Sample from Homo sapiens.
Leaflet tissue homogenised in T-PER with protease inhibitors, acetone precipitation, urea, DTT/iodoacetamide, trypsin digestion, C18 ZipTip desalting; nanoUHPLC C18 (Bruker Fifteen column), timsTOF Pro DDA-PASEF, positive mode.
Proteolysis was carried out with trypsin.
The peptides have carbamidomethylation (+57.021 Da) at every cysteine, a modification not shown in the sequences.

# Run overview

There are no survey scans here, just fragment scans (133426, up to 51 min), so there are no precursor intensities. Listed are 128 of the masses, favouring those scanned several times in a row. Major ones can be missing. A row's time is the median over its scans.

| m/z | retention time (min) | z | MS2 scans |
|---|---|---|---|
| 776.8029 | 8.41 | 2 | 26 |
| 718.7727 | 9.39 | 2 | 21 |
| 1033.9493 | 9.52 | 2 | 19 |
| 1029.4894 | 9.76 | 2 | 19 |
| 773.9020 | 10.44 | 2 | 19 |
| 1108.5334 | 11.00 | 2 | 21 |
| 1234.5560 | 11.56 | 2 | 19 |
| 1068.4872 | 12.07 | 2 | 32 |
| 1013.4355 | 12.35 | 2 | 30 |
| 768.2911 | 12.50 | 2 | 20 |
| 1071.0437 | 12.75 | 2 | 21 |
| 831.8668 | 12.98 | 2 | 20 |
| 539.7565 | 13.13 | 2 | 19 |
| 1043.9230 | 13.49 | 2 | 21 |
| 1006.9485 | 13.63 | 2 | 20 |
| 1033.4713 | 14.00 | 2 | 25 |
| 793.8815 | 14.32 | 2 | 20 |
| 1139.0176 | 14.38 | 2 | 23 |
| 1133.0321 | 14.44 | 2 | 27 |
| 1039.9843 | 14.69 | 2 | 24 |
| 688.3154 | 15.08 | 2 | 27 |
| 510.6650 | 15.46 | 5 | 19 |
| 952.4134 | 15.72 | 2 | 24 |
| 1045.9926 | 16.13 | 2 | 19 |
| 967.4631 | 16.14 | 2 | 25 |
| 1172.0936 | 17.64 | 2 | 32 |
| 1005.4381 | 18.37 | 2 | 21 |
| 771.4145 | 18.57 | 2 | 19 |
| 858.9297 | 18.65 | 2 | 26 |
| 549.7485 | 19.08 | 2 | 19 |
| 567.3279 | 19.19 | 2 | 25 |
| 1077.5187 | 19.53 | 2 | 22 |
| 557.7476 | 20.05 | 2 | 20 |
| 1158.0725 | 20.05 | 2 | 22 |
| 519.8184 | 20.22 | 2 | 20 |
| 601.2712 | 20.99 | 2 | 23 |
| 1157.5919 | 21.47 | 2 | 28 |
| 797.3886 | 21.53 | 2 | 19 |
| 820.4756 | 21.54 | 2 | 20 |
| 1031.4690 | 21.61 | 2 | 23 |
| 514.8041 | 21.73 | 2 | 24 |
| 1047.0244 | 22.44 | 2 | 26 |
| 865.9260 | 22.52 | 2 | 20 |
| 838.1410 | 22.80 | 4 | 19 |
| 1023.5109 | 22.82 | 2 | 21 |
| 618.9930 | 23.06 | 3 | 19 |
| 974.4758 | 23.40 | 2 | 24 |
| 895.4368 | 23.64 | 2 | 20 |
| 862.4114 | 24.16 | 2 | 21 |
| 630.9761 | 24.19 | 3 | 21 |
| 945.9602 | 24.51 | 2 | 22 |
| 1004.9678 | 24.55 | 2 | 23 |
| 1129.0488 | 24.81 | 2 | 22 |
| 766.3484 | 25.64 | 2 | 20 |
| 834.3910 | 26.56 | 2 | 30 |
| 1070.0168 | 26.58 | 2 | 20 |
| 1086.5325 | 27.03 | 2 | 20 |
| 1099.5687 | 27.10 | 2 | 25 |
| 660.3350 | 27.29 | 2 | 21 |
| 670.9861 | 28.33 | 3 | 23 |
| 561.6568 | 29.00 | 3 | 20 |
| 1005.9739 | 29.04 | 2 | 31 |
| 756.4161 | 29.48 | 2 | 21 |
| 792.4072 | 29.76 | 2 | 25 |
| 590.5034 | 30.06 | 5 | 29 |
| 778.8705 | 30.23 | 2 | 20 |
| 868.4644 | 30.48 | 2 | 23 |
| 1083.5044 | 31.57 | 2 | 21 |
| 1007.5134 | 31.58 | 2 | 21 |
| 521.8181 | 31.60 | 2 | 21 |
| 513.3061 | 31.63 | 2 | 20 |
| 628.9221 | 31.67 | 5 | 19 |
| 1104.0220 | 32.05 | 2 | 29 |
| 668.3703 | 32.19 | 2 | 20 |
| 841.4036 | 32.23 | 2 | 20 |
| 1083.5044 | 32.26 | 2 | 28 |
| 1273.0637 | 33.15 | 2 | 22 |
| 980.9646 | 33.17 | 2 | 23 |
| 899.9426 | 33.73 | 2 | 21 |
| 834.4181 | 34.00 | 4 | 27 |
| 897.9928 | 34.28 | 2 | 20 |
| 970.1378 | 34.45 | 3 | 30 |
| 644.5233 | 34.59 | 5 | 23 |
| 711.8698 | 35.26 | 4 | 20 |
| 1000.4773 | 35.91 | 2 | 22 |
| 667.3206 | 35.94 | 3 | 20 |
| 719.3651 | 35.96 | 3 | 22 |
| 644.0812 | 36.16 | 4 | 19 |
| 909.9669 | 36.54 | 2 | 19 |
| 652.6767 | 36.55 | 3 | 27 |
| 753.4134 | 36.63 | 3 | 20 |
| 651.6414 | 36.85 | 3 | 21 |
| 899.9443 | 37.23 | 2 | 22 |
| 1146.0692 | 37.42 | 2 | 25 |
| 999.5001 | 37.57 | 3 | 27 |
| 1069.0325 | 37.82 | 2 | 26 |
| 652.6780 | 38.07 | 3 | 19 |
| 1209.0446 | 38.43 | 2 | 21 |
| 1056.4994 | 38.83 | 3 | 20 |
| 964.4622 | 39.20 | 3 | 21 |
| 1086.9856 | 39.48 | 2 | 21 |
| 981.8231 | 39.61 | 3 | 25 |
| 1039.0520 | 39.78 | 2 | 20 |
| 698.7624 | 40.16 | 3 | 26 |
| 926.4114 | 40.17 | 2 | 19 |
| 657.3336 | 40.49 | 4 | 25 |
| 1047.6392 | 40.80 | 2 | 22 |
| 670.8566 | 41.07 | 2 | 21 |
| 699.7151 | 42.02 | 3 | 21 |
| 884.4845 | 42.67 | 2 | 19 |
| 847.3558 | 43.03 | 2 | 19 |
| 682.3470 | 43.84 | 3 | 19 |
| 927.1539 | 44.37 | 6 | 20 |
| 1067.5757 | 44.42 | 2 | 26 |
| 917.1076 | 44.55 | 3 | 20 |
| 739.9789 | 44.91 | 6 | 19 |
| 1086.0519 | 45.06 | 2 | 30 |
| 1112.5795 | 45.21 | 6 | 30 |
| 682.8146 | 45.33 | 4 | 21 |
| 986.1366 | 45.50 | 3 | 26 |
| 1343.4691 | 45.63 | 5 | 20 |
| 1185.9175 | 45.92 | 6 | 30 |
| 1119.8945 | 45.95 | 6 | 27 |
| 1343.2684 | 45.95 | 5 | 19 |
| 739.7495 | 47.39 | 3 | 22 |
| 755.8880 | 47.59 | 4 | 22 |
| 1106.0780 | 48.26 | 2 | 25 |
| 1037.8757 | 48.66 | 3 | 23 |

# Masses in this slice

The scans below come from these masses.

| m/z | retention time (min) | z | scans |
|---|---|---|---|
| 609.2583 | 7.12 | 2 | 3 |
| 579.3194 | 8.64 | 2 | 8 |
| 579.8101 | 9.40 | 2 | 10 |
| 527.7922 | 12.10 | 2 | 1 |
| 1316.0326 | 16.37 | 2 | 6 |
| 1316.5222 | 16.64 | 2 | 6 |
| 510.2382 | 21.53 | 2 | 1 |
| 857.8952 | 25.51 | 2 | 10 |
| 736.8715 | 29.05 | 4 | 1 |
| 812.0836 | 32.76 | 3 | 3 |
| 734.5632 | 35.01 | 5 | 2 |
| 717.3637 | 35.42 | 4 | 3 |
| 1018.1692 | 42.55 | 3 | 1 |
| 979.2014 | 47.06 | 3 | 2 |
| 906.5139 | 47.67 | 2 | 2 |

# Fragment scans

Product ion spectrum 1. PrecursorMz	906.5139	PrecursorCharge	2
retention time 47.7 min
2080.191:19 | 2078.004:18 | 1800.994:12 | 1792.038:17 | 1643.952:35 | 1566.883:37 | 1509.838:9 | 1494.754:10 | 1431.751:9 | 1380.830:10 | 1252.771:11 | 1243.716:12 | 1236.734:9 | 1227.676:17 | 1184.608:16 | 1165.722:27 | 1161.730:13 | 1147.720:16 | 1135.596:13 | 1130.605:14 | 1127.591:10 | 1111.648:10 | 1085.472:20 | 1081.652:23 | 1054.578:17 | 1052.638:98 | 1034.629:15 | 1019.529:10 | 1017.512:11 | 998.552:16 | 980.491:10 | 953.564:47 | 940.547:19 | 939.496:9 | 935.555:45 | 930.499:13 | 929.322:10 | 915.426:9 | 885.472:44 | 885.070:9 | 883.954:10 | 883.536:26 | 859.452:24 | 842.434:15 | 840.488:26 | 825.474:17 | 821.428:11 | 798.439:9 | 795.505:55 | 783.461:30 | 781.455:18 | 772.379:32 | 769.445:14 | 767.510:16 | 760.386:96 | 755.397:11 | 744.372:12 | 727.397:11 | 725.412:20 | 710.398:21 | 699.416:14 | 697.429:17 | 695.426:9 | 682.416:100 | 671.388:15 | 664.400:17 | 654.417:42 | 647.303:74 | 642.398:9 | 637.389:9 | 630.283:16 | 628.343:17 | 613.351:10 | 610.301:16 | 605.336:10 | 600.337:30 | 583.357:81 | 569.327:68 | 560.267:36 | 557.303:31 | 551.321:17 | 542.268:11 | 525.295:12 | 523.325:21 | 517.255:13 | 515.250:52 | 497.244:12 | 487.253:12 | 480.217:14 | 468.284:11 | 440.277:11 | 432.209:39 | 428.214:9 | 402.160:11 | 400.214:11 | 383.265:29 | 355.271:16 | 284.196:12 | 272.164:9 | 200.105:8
Peaks accounted for: 432.209 (y4), 560.267 (y5 +Q), 647.303 (y6 +S), 760.386 (y7 +L), 859.452 (y8 +V), 930.499 (y9 +A), 1017.512 (y10 +S), 1130.605 (y11 +L), 284.196 (b3 +GLL), 383.265 (b4 +V), 569.327 (b6 +GE), 682.416 (b7 +I), 795.505 (b8 +L), 953.564 (b10 +SA), 1052.638 (b11 +V), 1165.722 (b12 +L), 1252.771 (b13 +S), 1380.830 (b14 +Q), 1509.838 (b15 +E), 1566.883 (b16 +G), 630.283 (y6-NH3), 842.434 (y8-NH3), 551.321 (b6-H2O), 664.400 (b7-H2O), 935.555 (b10-H2O), 1034.629 (b11-H2O), 1147.720 (b12-H2O), 355.271 (a4), 654.417 (a7), 402.160 (int(SQEG)), 428.214 (int(QEGI))
Top hit: GLLVGEILSAVLSQEGIN, confident

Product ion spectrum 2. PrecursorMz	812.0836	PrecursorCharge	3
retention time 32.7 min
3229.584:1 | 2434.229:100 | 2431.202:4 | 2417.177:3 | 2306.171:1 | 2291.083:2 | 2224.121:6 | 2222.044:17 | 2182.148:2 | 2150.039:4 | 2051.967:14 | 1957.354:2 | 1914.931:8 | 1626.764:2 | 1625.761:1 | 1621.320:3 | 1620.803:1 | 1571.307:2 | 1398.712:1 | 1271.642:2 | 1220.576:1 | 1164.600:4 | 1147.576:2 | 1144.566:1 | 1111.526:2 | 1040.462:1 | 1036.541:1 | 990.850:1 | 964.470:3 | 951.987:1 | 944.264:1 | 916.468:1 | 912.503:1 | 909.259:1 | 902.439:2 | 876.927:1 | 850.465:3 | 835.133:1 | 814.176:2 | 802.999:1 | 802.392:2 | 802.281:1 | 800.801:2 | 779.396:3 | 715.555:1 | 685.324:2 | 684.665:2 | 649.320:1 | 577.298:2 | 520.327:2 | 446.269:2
Peaks accounted for: 446.269 (y4), 850.465 (y7 +EKF), 1036.541 (y8 +W), 1164.600 (y9 +Q), 1914.931 (y15), 2051.967 (y16 +H), 2222.044 (y18 +AV), 1111.526 (y18++), 520.327 (b5), 1398.712 (b12), 1144.566 (b19++), 1147.576 (y9-NH3), 2434.229 (parent)
Top hit: VIAVHYLDETEQWEKFGLEK, probable

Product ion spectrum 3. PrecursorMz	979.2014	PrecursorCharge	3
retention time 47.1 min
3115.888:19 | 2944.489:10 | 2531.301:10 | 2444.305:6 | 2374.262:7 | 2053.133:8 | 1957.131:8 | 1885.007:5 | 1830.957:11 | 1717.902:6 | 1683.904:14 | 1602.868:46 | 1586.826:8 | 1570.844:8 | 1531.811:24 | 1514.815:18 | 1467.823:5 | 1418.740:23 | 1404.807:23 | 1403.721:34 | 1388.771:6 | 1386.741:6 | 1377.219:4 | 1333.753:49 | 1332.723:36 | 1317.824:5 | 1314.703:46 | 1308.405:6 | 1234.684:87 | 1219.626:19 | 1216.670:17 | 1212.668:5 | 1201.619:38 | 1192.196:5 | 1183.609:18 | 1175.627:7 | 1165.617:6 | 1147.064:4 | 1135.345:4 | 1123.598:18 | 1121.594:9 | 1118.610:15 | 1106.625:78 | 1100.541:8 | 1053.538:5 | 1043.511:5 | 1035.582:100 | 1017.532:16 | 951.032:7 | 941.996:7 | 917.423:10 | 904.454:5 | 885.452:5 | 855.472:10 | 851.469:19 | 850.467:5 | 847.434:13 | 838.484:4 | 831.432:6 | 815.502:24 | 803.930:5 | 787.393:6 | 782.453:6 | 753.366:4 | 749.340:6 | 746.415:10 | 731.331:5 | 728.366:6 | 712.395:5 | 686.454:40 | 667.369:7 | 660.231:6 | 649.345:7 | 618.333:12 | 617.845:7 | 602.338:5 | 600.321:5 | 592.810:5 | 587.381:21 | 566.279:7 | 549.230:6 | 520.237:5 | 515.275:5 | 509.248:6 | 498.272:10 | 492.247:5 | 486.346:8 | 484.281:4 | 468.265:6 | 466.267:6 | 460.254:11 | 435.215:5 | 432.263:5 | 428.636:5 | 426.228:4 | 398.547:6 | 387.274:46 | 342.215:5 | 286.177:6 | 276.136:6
Peaks accounted for: 387.274 (y3 +LVR), 486.346 (y4 +V), 587.381 (y5 +T), 686.454 (y6 +V), 815.502 (y7 +E), 1035.582 (y9 +GY), 1106.625 (y10 +A), 1234.684 (y11 +Q), 617.845 (y11++), 1333.753 (y12 +V), 667.369 (y12++), 1404.807 (y13 +A), 460.254 (b5), 618.333 (b7 +TG), 847.434 (b9 +QT), 904.454 (b10 +G), 1017.532 (b11 +L), 1219.626 (b13 +TT), 1332.723 (b14 +L), 1531.811 (b16 +AQ), 1602.868 (b17 +A), 1216.670 (y11-H2O), 1586.826 (y15-NH3), 850.467 (y16-NH3++), 951.032 (y18-H2O++), 600.321 (b7-H2O), 728.366 (b8-H2O), 1201.619 (b13-H2O), 1314.703 (b14-H2O), 1386.741 (b15-NH3), 1514.815 (b16-NH3), 1683.904 (b18-H2O), 2531.301 (b26-H2O), 432.263 (a5), 276.136 (int(FGA)), 286.177 (int(TLA))
Top hit: AIFGATGQTGLTTLAQAVQAGYEVTVLVR, confident

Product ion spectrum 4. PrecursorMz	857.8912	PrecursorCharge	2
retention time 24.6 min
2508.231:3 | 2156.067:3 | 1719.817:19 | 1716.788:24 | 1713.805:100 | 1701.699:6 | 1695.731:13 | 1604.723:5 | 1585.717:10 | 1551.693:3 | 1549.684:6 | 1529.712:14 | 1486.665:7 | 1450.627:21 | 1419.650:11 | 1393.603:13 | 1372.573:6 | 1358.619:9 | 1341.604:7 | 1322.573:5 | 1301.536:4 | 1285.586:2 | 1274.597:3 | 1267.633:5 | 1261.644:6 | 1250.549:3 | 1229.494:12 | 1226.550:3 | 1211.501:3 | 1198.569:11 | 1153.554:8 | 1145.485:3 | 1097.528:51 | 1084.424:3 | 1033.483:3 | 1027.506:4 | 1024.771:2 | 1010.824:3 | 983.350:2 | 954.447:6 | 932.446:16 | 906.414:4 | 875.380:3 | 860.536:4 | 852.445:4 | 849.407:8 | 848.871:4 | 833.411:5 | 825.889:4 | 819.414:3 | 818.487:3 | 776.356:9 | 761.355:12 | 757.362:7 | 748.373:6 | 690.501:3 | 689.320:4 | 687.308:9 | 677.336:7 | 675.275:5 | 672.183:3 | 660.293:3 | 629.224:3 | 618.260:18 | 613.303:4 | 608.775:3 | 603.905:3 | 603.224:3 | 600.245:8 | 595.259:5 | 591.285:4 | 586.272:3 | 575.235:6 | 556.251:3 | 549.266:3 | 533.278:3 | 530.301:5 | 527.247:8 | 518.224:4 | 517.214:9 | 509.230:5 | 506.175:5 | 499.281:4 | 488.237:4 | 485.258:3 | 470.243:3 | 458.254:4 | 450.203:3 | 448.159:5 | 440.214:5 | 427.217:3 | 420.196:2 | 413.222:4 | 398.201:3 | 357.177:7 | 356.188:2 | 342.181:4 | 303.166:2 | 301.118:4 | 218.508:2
Peaks accounted for: 1097.528 (y11), 549.266 (y11++), 1198.569 (y12 +T), 1358.619 (y13 +C), 357.177 (b4), 517.214 (b5 +C), 618.260 (b6 +T), 1322.573 (b13), 1393.603 (b14 +A), 1450.627 (b15 +G), 1549.684 (b16 +V), 420.196 (y8-NH3++), 591.285 (y12-NH3++), 1341.604 (y13-NH3), 600.245 (b6-H2O), 848.871 (parent-H2O++)
Top hit: ADIGCTPGSGKDYAGVF, probable

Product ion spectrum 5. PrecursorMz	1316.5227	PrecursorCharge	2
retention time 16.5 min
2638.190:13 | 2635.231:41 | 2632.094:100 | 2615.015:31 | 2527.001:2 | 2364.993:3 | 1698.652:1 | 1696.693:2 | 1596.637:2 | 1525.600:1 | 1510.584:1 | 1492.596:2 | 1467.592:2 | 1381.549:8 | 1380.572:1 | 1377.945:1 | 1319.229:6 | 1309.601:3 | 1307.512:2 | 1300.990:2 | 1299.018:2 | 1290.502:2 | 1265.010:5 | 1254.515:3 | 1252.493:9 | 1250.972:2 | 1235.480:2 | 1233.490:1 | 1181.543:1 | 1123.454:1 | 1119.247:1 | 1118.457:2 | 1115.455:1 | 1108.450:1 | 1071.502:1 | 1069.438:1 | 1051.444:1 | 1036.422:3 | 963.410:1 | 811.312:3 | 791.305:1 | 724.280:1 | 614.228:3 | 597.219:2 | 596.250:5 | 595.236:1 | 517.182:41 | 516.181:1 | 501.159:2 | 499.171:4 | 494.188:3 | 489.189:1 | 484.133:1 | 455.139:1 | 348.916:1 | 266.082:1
Peaks accounted for: 266.082 (y2 +CS), 494.188 (y4 +LD), 595.236 (y5 +T), 724.280 (y6 +E), 811.312 (y7 +S), 1036.422 (y10 +GPA), 1123.454 (y11 +S), 1467.592 (y14 +SPC), 517.182 (b4), 614.228 (b5 +P), 1051.444 (b9), 1108.450 (b10 +G), 1252.493 (b12 +GS), 1596.637 (b15 +PCS), 2527.001 (b24), 499.171 (b4-H2O), 597.219 (b5-NH3), 791.305 (b7-NH3), 1235.480 (b12-NH3), 489.189 (a4), 1307.512 (parent-H2O++)
Top hit: QCNNPPPQN[+0.9840]GGSPCSGPASETLDCS, probable; else QCNNPPPQ[+0.9840]NGGSPCSGPASETLDCS, unlikely
Localization is not certain.

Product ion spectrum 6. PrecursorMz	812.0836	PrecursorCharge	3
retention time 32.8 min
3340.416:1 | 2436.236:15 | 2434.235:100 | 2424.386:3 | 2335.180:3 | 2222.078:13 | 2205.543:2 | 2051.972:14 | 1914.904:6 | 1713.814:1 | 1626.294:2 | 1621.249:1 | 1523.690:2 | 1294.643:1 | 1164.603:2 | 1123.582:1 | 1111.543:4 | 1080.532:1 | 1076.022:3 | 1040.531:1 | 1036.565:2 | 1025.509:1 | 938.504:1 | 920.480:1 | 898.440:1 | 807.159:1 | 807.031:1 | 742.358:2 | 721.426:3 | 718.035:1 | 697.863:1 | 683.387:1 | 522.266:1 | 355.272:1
Same precursor as scan 2 and at about the same time. Recurring here: scan 2's y9, y15, y16, y18 and y18++.
Peaks accounted for: 721.426 (y6), 1164.603 (y9 +QWE), 1914.904 (y15), 2051.972 (y16 +H), 1076.022 (y17++ +V), 2222.078 (y18 +A), 1111.543 (y18++), 2335.180 (y19 +I), 683.387 (b6), 1040.531 (b9 +LDE), 1713.814 (b14), 1123.582 (b10-H2O), 2434.235 (parent)
Top hit: VIAVHYLDETEQWEKFGLEK, confident

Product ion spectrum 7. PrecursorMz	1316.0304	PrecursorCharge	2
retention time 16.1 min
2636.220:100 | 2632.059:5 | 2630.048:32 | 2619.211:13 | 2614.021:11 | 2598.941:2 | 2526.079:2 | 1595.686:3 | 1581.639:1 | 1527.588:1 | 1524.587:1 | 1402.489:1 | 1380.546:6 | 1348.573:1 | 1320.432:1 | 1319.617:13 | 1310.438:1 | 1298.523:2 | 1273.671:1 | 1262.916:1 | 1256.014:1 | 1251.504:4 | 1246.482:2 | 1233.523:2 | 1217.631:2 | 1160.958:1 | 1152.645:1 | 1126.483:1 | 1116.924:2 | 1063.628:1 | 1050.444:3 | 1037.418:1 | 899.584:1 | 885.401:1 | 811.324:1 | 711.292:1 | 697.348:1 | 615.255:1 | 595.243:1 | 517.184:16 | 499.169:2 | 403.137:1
Compared with scan 5, this peptide measures about 0.98 Da lighter. Recurring here: scan 5's b4, y5 and y7. Shifted by that mass: scan 5's b9 to 1050.444, b12 to 1251.504.
Peaks accounted for: 595.243 (y5), 811.324 (y7 +SE), 1380.546 (y13), 1524.587 (y15 +GS), 1581.639 (y16 +G), 403.137 (b3 +QCN), 517.184 (b4 +N), 711.292 (b6 +PP), 1050.444 (b9 +PQN), 1251.504 (b12 +GGS), 1348.573 (b13 +P), 499.169 (b4-H2O), 1233.523 (b12-H2O)
Top hit: QCNNPPPQNGGSPCSGPASETLDCS, probable

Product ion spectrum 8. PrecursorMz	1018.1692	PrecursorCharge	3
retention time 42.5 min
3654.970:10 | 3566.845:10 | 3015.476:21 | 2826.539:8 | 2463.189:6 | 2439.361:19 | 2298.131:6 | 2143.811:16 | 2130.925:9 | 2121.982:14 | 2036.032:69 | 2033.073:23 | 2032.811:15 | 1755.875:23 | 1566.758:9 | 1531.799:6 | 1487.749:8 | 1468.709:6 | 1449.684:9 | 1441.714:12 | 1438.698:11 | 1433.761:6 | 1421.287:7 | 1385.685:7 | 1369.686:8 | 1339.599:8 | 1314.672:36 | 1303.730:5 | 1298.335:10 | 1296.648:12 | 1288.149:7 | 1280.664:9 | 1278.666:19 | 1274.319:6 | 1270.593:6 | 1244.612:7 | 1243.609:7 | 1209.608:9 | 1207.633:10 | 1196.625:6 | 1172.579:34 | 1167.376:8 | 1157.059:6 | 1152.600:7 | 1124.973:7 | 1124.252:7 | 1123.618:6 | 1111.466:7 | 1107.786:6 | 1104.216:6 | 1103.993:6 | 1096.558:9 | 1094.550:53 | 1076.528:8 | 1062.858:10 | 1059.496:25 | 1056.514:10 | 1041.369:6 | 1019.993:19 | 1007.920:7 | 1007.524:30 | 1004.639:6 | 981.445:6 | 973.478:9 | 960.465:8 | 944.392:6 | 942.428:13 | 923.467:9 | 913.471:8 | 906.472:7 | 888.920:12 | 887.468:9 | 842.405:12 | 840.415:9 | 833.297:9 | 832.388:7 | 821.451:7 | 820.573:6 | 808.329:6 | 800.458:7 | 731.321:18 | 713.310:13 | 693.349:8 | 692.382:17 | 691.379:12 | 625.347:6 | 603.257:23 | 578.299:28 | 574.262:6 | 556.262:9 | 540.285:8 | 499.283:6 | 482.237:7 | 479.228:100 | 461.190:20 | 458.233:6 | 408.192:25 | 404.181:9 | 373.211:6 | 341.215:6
Peaks accounted for: 408.192 (y3 +CTK), 479.228 (y4 +A), 578.299 (y5 +V), 691.379 (y6 +L), 906.472 (y8 +SQ), 1007.524 (y9 +T), 1094.550 (y10 +S), 1207.633 (y11 +L), 1278.666 (y12 +A), 1438.698 (y13 +C), 1566.758 (y14 +Q), 603.257 (b6), 731.321 (b7 +Q), 1059.496 (b10 +TQV), 1172.579 (b11 +I), 1243.609 (b12 +A), 1385.685 (b14 +AA), 1076.528 (y10-H2O), 1152.600 (y22-H2O++), 713.310 (b7-H2O), 942.428 (b9-H2O), 1296.648 (b13-H2O), 1468.709 (b15-H2O), 373.211 (int(ALST)), 1244.612 (b12 isotope)
Top hit: TEDSGLQTQVIAAATQCALSTSQLVACTK, confident

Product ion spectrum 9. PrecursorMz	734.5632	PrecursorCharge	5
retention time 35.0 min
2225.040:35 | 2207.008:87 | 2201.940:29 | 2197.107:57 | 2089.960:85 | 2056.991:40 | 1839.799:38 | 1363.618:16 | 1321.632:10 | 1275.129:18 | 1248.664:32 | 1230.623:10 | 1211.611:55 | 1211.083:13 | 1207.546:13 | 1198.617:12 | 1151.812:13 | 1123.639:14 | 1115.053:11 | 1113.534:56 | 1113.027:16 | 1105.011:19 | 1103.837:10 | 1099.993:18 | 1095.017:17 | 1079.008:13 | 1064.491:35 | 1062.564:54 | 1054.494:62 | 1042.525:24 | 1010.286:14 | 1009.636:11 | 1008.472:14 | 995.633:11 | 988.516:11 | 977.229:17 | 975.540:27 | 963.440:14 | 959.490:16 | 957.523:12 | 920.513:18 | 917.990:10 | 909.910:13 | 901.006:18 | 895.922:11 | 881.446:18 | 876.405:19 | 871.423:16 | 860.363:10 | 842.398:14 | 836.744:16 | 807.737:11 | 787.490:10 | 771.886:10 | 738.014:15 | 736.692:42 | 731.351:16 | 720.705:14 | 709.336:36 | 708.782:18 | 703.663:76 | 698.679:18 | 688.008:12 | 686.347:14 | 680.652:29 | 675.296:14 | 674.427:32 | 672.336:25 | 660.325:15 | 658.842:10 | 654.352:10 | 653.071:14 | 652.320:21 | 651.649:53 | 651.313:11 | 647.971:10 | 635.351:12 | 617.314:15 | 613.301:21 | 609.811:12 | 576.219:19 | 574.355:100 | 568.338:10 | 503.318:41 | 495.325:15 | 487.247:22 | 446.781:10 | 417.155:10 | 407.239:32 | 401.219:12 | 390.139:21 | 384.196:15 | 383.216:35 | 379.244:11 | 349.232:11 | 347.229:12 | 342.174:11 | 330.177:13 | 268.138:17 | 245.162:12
Peaks accounted for: 347.229 (y3 +SLK), 503.318 (y5 +GV), 574.355 (y6 +A), 975.540 (y10), 1062.564 (y11 +S), 1248.664 (y12 +W), 407.239 (b4), 672.336 (b12++), 651.313 (b18+++), 709.336 (b20+++ +SS), 2225.040 (b21 +V), 1113.027 (b21++), 1211.083 (b23++ +PV), 807.737 (b23+++), 957.523 (y10-H2O), 1230.623 (y12-H2O), 881.446 (b16-H2O++), 1054.494 (b20-H2O++), 2207.008 (b21-H2O), 379.244 (a4), 342.174 (int(NVAG))
Top hit: LGVHPLSCHGWVLGEHGDSSVPVWSGMNVAGVSLK, probable

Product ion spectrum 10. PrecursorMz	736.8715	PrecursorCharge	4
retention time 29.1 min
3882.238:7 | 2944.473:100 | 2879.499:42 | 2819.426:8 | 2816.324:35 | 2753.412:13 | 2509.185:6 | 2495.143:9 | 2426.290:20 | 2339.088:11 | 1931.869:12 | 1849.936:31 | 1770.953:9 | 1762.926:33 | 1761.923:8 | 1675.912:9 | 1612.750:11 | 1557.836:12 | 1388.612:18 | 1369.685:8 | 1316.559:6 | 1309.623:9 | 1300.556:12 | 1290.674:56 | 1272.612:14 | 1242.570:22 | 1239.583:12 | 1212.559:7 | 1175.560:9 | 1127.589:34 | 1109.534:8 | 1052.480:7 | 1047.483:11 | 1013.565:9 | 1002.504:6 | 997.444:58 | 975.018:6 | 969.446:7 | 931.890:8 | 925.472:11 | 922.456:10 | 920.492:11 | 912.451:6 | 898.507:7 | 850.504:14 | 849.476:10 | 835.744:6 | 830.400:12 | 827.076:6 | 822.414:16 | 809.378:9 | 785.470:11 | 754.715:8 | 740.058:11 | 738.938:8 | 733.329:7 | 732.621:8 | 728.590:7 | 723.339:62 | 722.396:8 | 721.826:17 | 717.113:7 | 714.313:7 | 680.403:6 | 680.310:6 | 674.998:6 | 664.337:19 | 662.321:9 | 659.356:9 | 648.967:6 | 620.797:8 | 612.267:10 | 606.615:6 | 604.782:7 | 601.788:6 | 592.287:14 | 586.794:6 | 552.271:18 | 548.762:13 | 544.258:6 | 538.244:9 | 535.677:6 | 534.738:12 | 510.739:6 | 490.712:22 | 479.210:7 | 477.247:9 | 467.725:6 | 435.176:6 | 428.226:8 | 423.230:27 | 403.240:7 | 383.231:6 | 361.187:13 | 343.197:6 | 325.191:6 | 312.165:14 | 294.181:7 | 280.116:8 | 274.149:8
Peaks accounted for: 294.181 (y2 +FK), 722.396 (y6), 850.504 (y7 +K), 1013.565 (y8 +Y), 1127.589 (y9 +N), 1290.674 (y10 +Y), 1557.836 (y13 +GPI), 1761.923 (y15 +GF), 835.744 (y22+++), 2816.324 (y25 +PDV), 664.337 (b6), 361.187 (b7++ +G), 997.444 (b9 +EM[+15.9949]), 548.762 (b10++ +V), 620.797 (b12++ +SG), 552.271 (b16+++), 606.615 (b17+++ +Y), 1931.869 (b18 +N), 423.230 (b4-NH3), 490.712 (b9-NH3++), 612.267 (b12-NH3++), 714.313 (b14-NH3++), 969.446 (a9), 732.621 (parent-NH3++++), 2944.473 (parent)
Top hit: KPDVSHGEM[+15.9949]VSGFGPIYNYKDTIVFK, confident

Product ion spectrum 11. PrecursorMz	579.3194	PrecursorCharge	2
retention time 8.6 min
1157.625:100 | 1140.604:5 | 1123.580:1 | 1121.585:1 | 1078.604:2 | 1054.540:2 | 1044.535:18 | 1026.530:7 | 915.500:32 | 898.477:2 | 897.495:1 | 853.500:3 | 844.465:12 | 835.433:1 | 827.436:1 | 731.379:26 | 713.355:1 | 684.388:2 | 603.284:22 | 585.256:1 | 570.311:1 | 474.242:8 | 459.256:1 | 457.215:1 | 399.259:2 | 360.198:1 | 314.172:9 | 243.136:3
Peaks accounted for: 360.198 (y4), 474.242 (y5 +N), 603.284 (y6 +E), 731.379 (y7 +K), 844.465 (y8 +L), 915.500 (y9 +A), 1044.535 (y10 +E), 243.136 (b2 +LE), 314.172 (b3 +A), 684.388 (b6 +LKE), 457.215 (y5-NH3), 827.436 (y8-NH3), 897.495 (y9-H2O), 898.477 (y9-NH3), 1026.530 (y10-H2O), 570.311 (parent-H2O++), 1157.625 (parent)
Top hit: LEALKENGGAR, confident

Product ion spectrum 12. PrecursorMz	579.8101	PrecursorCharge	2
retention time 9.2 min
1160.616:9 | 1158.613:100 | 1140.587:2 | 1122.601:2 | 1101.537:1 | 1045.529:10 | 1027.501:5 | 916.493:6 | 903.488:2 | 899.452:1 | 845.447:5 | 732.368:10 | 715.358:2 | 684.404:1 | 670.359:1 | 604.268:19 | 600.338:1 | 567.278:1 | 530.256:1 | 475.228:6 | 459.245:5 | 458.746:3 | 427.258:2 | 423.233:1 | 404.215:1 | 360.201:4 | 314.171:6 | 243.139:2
Against scan 11, the neutral mass is about 0.98 Da heavier. Shared peaks include that scan's b3, b6 and y4. Shifted by that mass: scan 11's y5 to 475.228, y6 to 604.268, y7 to 732.368, y8 to 845.447, y9 to 916.493.
Peaks accounted for: 360.201 (y4), 475.228 (y5 +N[+0.9840]), 604.268 (y6 +E), 732.368 (y7 +K), 845.447 (y8 +L), 423.233 (y8++), 916.493 (y9 +A), 458.746 (y9++), 1045.529 (y10 +E), 314.171 (b3 +LEA), 427.258 (b4 +L), 684.404 (b6 +KE), 899.452 (y9-NH3), 1027.501 (y10-H2O), 1158.613 (parent)
Top hit: LEALKEN[+0.9840]GGAR, confident

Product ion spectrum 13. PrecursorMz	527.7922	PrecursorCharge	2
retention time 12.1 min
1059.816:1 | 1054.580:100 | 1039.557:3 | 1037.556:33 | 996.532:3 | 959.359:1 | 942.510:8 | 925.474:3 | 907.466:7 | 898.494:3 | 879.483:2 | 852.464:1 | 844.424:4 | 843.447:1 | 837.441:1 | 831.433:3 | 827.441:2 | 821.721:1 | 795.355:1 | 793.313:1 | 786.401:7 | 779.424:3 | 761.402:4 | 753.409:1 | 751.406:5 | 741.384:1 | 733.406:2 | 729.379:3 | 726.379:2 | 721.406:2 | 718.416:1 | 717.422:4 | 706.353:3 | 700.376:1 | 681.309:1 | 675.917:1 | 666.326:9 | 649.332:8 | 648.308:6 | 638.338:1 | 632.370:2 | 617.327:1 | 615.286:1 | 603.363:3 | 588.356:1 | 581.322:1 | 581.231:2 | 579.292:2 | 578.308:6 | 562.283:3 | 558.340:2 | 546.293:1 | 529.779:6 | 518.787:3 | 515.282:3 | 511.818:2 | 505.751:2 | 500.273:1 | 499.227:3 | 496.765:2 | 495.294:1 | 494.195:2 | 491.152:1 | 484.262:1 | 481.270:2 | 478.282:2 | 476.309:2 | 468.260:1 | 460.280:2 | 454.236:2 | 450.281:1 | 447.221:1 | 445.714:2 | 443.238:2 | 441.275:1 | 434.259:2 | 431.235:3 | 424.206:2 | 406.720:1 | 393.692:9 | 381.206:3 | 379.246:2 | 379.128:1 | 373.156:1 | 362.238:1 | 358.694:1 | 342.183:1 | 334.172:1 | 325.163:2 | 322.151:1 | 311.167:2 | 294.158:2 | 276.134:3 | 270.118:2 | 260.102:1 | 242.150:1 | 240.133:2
Peaks accounted for: 615.286 (y4), 827.441 (y6 +VL), 898.494 (y7 +A), 603.363 (b5), 700.376 (b6-NH3), 518.787 (parent-H2O++), 1054.580 (parent)
Top hit: RAVLYNYR, possible

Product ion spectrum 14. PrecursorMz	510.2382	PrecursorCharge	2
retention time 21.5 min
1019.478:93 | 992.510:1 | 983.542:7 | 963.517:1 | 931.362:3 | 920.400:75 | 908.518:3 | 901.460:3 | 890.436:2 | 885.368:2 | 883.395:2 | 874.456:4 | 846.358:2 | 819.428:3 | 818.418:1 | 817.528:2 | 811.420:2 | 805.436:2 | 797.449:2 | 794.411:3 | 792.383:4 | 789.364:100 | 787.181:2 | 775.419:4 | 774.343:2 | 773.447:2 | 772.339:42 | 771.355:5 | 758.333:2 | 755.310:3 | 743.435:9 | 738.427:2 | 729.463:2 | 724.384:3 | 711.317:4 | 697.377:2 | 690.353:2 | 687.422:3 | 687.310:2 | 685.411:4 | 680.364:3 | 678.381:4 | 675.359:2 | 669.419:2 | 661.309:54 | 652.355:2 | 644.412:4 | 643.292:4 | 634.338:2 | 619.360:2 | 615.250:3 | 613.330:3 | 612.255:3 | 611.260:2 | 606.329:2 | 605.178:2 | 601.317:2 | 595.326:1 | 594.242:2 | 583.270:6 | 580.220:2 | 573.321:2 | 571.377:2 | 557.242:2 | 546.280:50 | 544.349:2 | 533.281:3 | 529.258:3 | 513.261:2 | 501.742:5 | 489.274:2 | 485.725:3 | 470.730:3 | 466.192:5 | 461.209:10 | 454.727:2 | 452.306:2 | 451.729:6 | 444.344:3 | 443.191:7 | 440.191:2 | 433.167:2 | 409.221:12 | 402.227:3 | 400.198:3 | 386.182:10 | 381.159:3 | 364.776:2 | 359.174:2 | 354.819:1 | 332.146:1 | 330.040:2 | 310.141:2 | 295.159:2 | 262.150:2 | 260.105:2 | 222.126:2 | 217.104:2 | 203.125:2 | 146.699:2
Peaks accounted for: 262.150 (y2 +SR), 409.221 (y3 +F), 546.280 (y4 +H), 661.309 (y5 +D), 789.364 (y6 +Q), 920.400 (y7 +M), 359.174 (b3 +VMQ), 611.260 (b5 +DH), 758.333 (b6 +F), 529.258 (y4-NH3), 643.292 (y5-H2O), 771.355 (y6-H2O), 772.339 (y6-NH3), 386.182 (y6-H2O++), 594.242 (b5-NH3), 203.125 (a2), 583.270 (a5), 1019.478 (parent), 260.105 (int(MQ))
Top hit: VMQDHFSR, confident

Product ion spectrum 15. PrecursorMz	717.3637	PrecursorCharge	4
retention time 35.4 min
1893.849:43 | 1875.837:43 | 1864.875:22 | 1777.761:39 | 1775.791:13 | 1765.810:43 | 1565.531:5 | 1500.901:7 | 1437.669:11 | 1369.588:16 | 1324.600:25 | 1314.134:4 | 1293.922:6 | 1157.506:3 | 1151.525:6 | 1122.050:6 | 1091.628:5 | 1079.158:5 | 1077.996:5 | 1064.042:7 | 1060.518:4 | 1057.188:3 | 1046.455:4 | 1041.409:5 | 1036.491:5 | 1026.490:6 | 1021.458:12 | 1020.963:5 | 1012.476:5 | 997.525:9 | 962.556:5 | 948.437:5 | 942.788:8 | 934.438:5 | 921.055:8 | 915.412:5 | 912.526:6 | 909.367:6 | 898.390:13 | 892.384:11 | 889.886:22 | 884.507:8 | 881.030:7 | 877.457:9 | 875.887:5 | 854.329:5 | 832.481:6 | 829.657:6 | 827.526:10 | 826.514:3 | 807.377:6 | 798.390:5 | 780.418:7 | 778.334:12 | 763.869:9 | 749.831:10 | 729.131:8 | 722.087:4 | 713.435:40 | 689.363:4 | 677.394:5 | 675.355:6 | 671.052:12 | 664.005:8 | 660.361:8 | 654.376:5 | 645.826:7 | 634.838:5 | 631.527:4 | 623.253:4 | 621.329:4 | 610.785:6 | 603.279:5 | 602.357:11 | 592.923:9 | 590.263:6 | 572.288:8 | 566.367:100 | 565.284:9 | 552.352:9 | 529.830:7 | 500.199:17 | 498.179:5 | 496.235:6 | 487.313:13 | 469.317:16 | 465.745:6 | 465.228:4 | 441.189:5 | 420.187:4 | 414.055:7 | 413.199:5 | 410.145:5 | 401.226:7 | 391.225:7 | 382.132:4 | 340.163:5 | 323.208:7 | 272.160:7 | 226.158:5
Peaks accounted for: nothing assigned
Top hit: unassigned

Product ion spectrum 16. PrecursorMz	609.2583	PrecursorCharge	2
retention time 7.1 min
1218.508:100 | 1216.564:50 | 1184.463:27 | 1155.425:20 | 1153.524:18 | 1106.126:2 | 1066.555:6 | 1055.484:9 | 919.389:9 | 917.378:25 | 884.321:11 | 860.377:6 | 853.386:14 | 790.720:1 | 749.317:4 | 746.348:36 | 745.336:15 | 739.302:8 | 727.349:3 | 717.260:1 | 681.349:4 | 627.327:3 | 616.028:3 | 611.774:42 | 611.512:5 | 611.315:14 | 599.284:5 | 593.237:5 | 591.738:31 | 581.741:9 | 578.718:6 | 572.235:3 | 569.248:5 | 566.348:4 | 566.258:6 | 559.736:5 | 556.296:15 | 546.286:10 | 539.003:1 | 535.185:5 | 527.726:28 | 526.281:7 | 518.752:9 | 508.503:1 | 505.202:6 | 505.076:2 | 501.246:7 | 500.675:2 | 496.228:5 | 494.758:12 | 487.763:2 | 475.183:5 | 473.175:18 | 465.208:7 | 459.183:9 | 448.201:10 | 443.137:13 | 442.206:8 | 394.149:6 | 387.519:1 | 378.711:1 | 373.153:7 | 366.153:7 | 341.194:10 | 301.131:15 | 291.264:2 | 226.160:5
Peaks accounted for: 501.246 (y4), 745.336 (y6 +PM[+15.9949]), 860.377 (y7 +D), 917.378 (y8 +G), 527.726 (y9++ +H), 301.131 (b2 +YH), 473.175 (b4 +GD), 717.260 (b6 +PM[+15.9949]), 853.386 (y8-CH4SO)
Top hit: YHGDPM[+15.9949]PCPK, confident

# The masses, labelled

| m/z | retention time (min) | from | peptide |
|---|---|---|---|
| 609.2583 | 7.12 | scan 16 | YHGDPM[+15.9949]PCPK |
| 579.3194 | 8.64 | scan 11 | LEALKENGGAR |
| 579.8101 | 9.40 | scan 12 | LEALKEN[+0.9840]GGAR |
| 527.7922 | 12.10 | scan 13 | RAVLYNYR (only a guess) |
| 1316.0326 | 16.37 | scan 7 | QCNNPPPQNGGSPCSGPASETLDCS |
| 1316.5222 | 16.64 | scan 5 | QCNNPPPQN[+0.9840]GGSPCSGPASETLDCS (site uncertain) |
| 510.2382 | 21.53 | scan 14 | VMQDHFSR |
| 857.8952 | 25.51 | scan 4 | ADIGCTPGSGKDYAGVF |
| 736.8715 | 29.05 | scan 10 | KPDVSHGEM[+15.9949]VSGFGPIYNYKDTIVFK |
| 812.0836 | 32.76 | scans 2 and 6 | VIAVHYLDETEQWEKFGLEK |
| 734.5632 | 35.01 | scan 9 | LGVHPLSCHGWVLGEHGDSSVPVWSGMNVAGVSLK |
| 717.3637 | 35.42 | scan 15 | unassigned |
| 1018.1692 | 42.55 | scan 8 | TEDSGLQTQVIAAATQCALSTSQLVACTK |
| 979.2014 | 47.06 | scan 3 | AIFGATGQTGLTTLAQAVQAGYEVTVLVR |
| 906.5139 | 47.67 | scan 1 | GLLVGEILSAVLSQEGIN |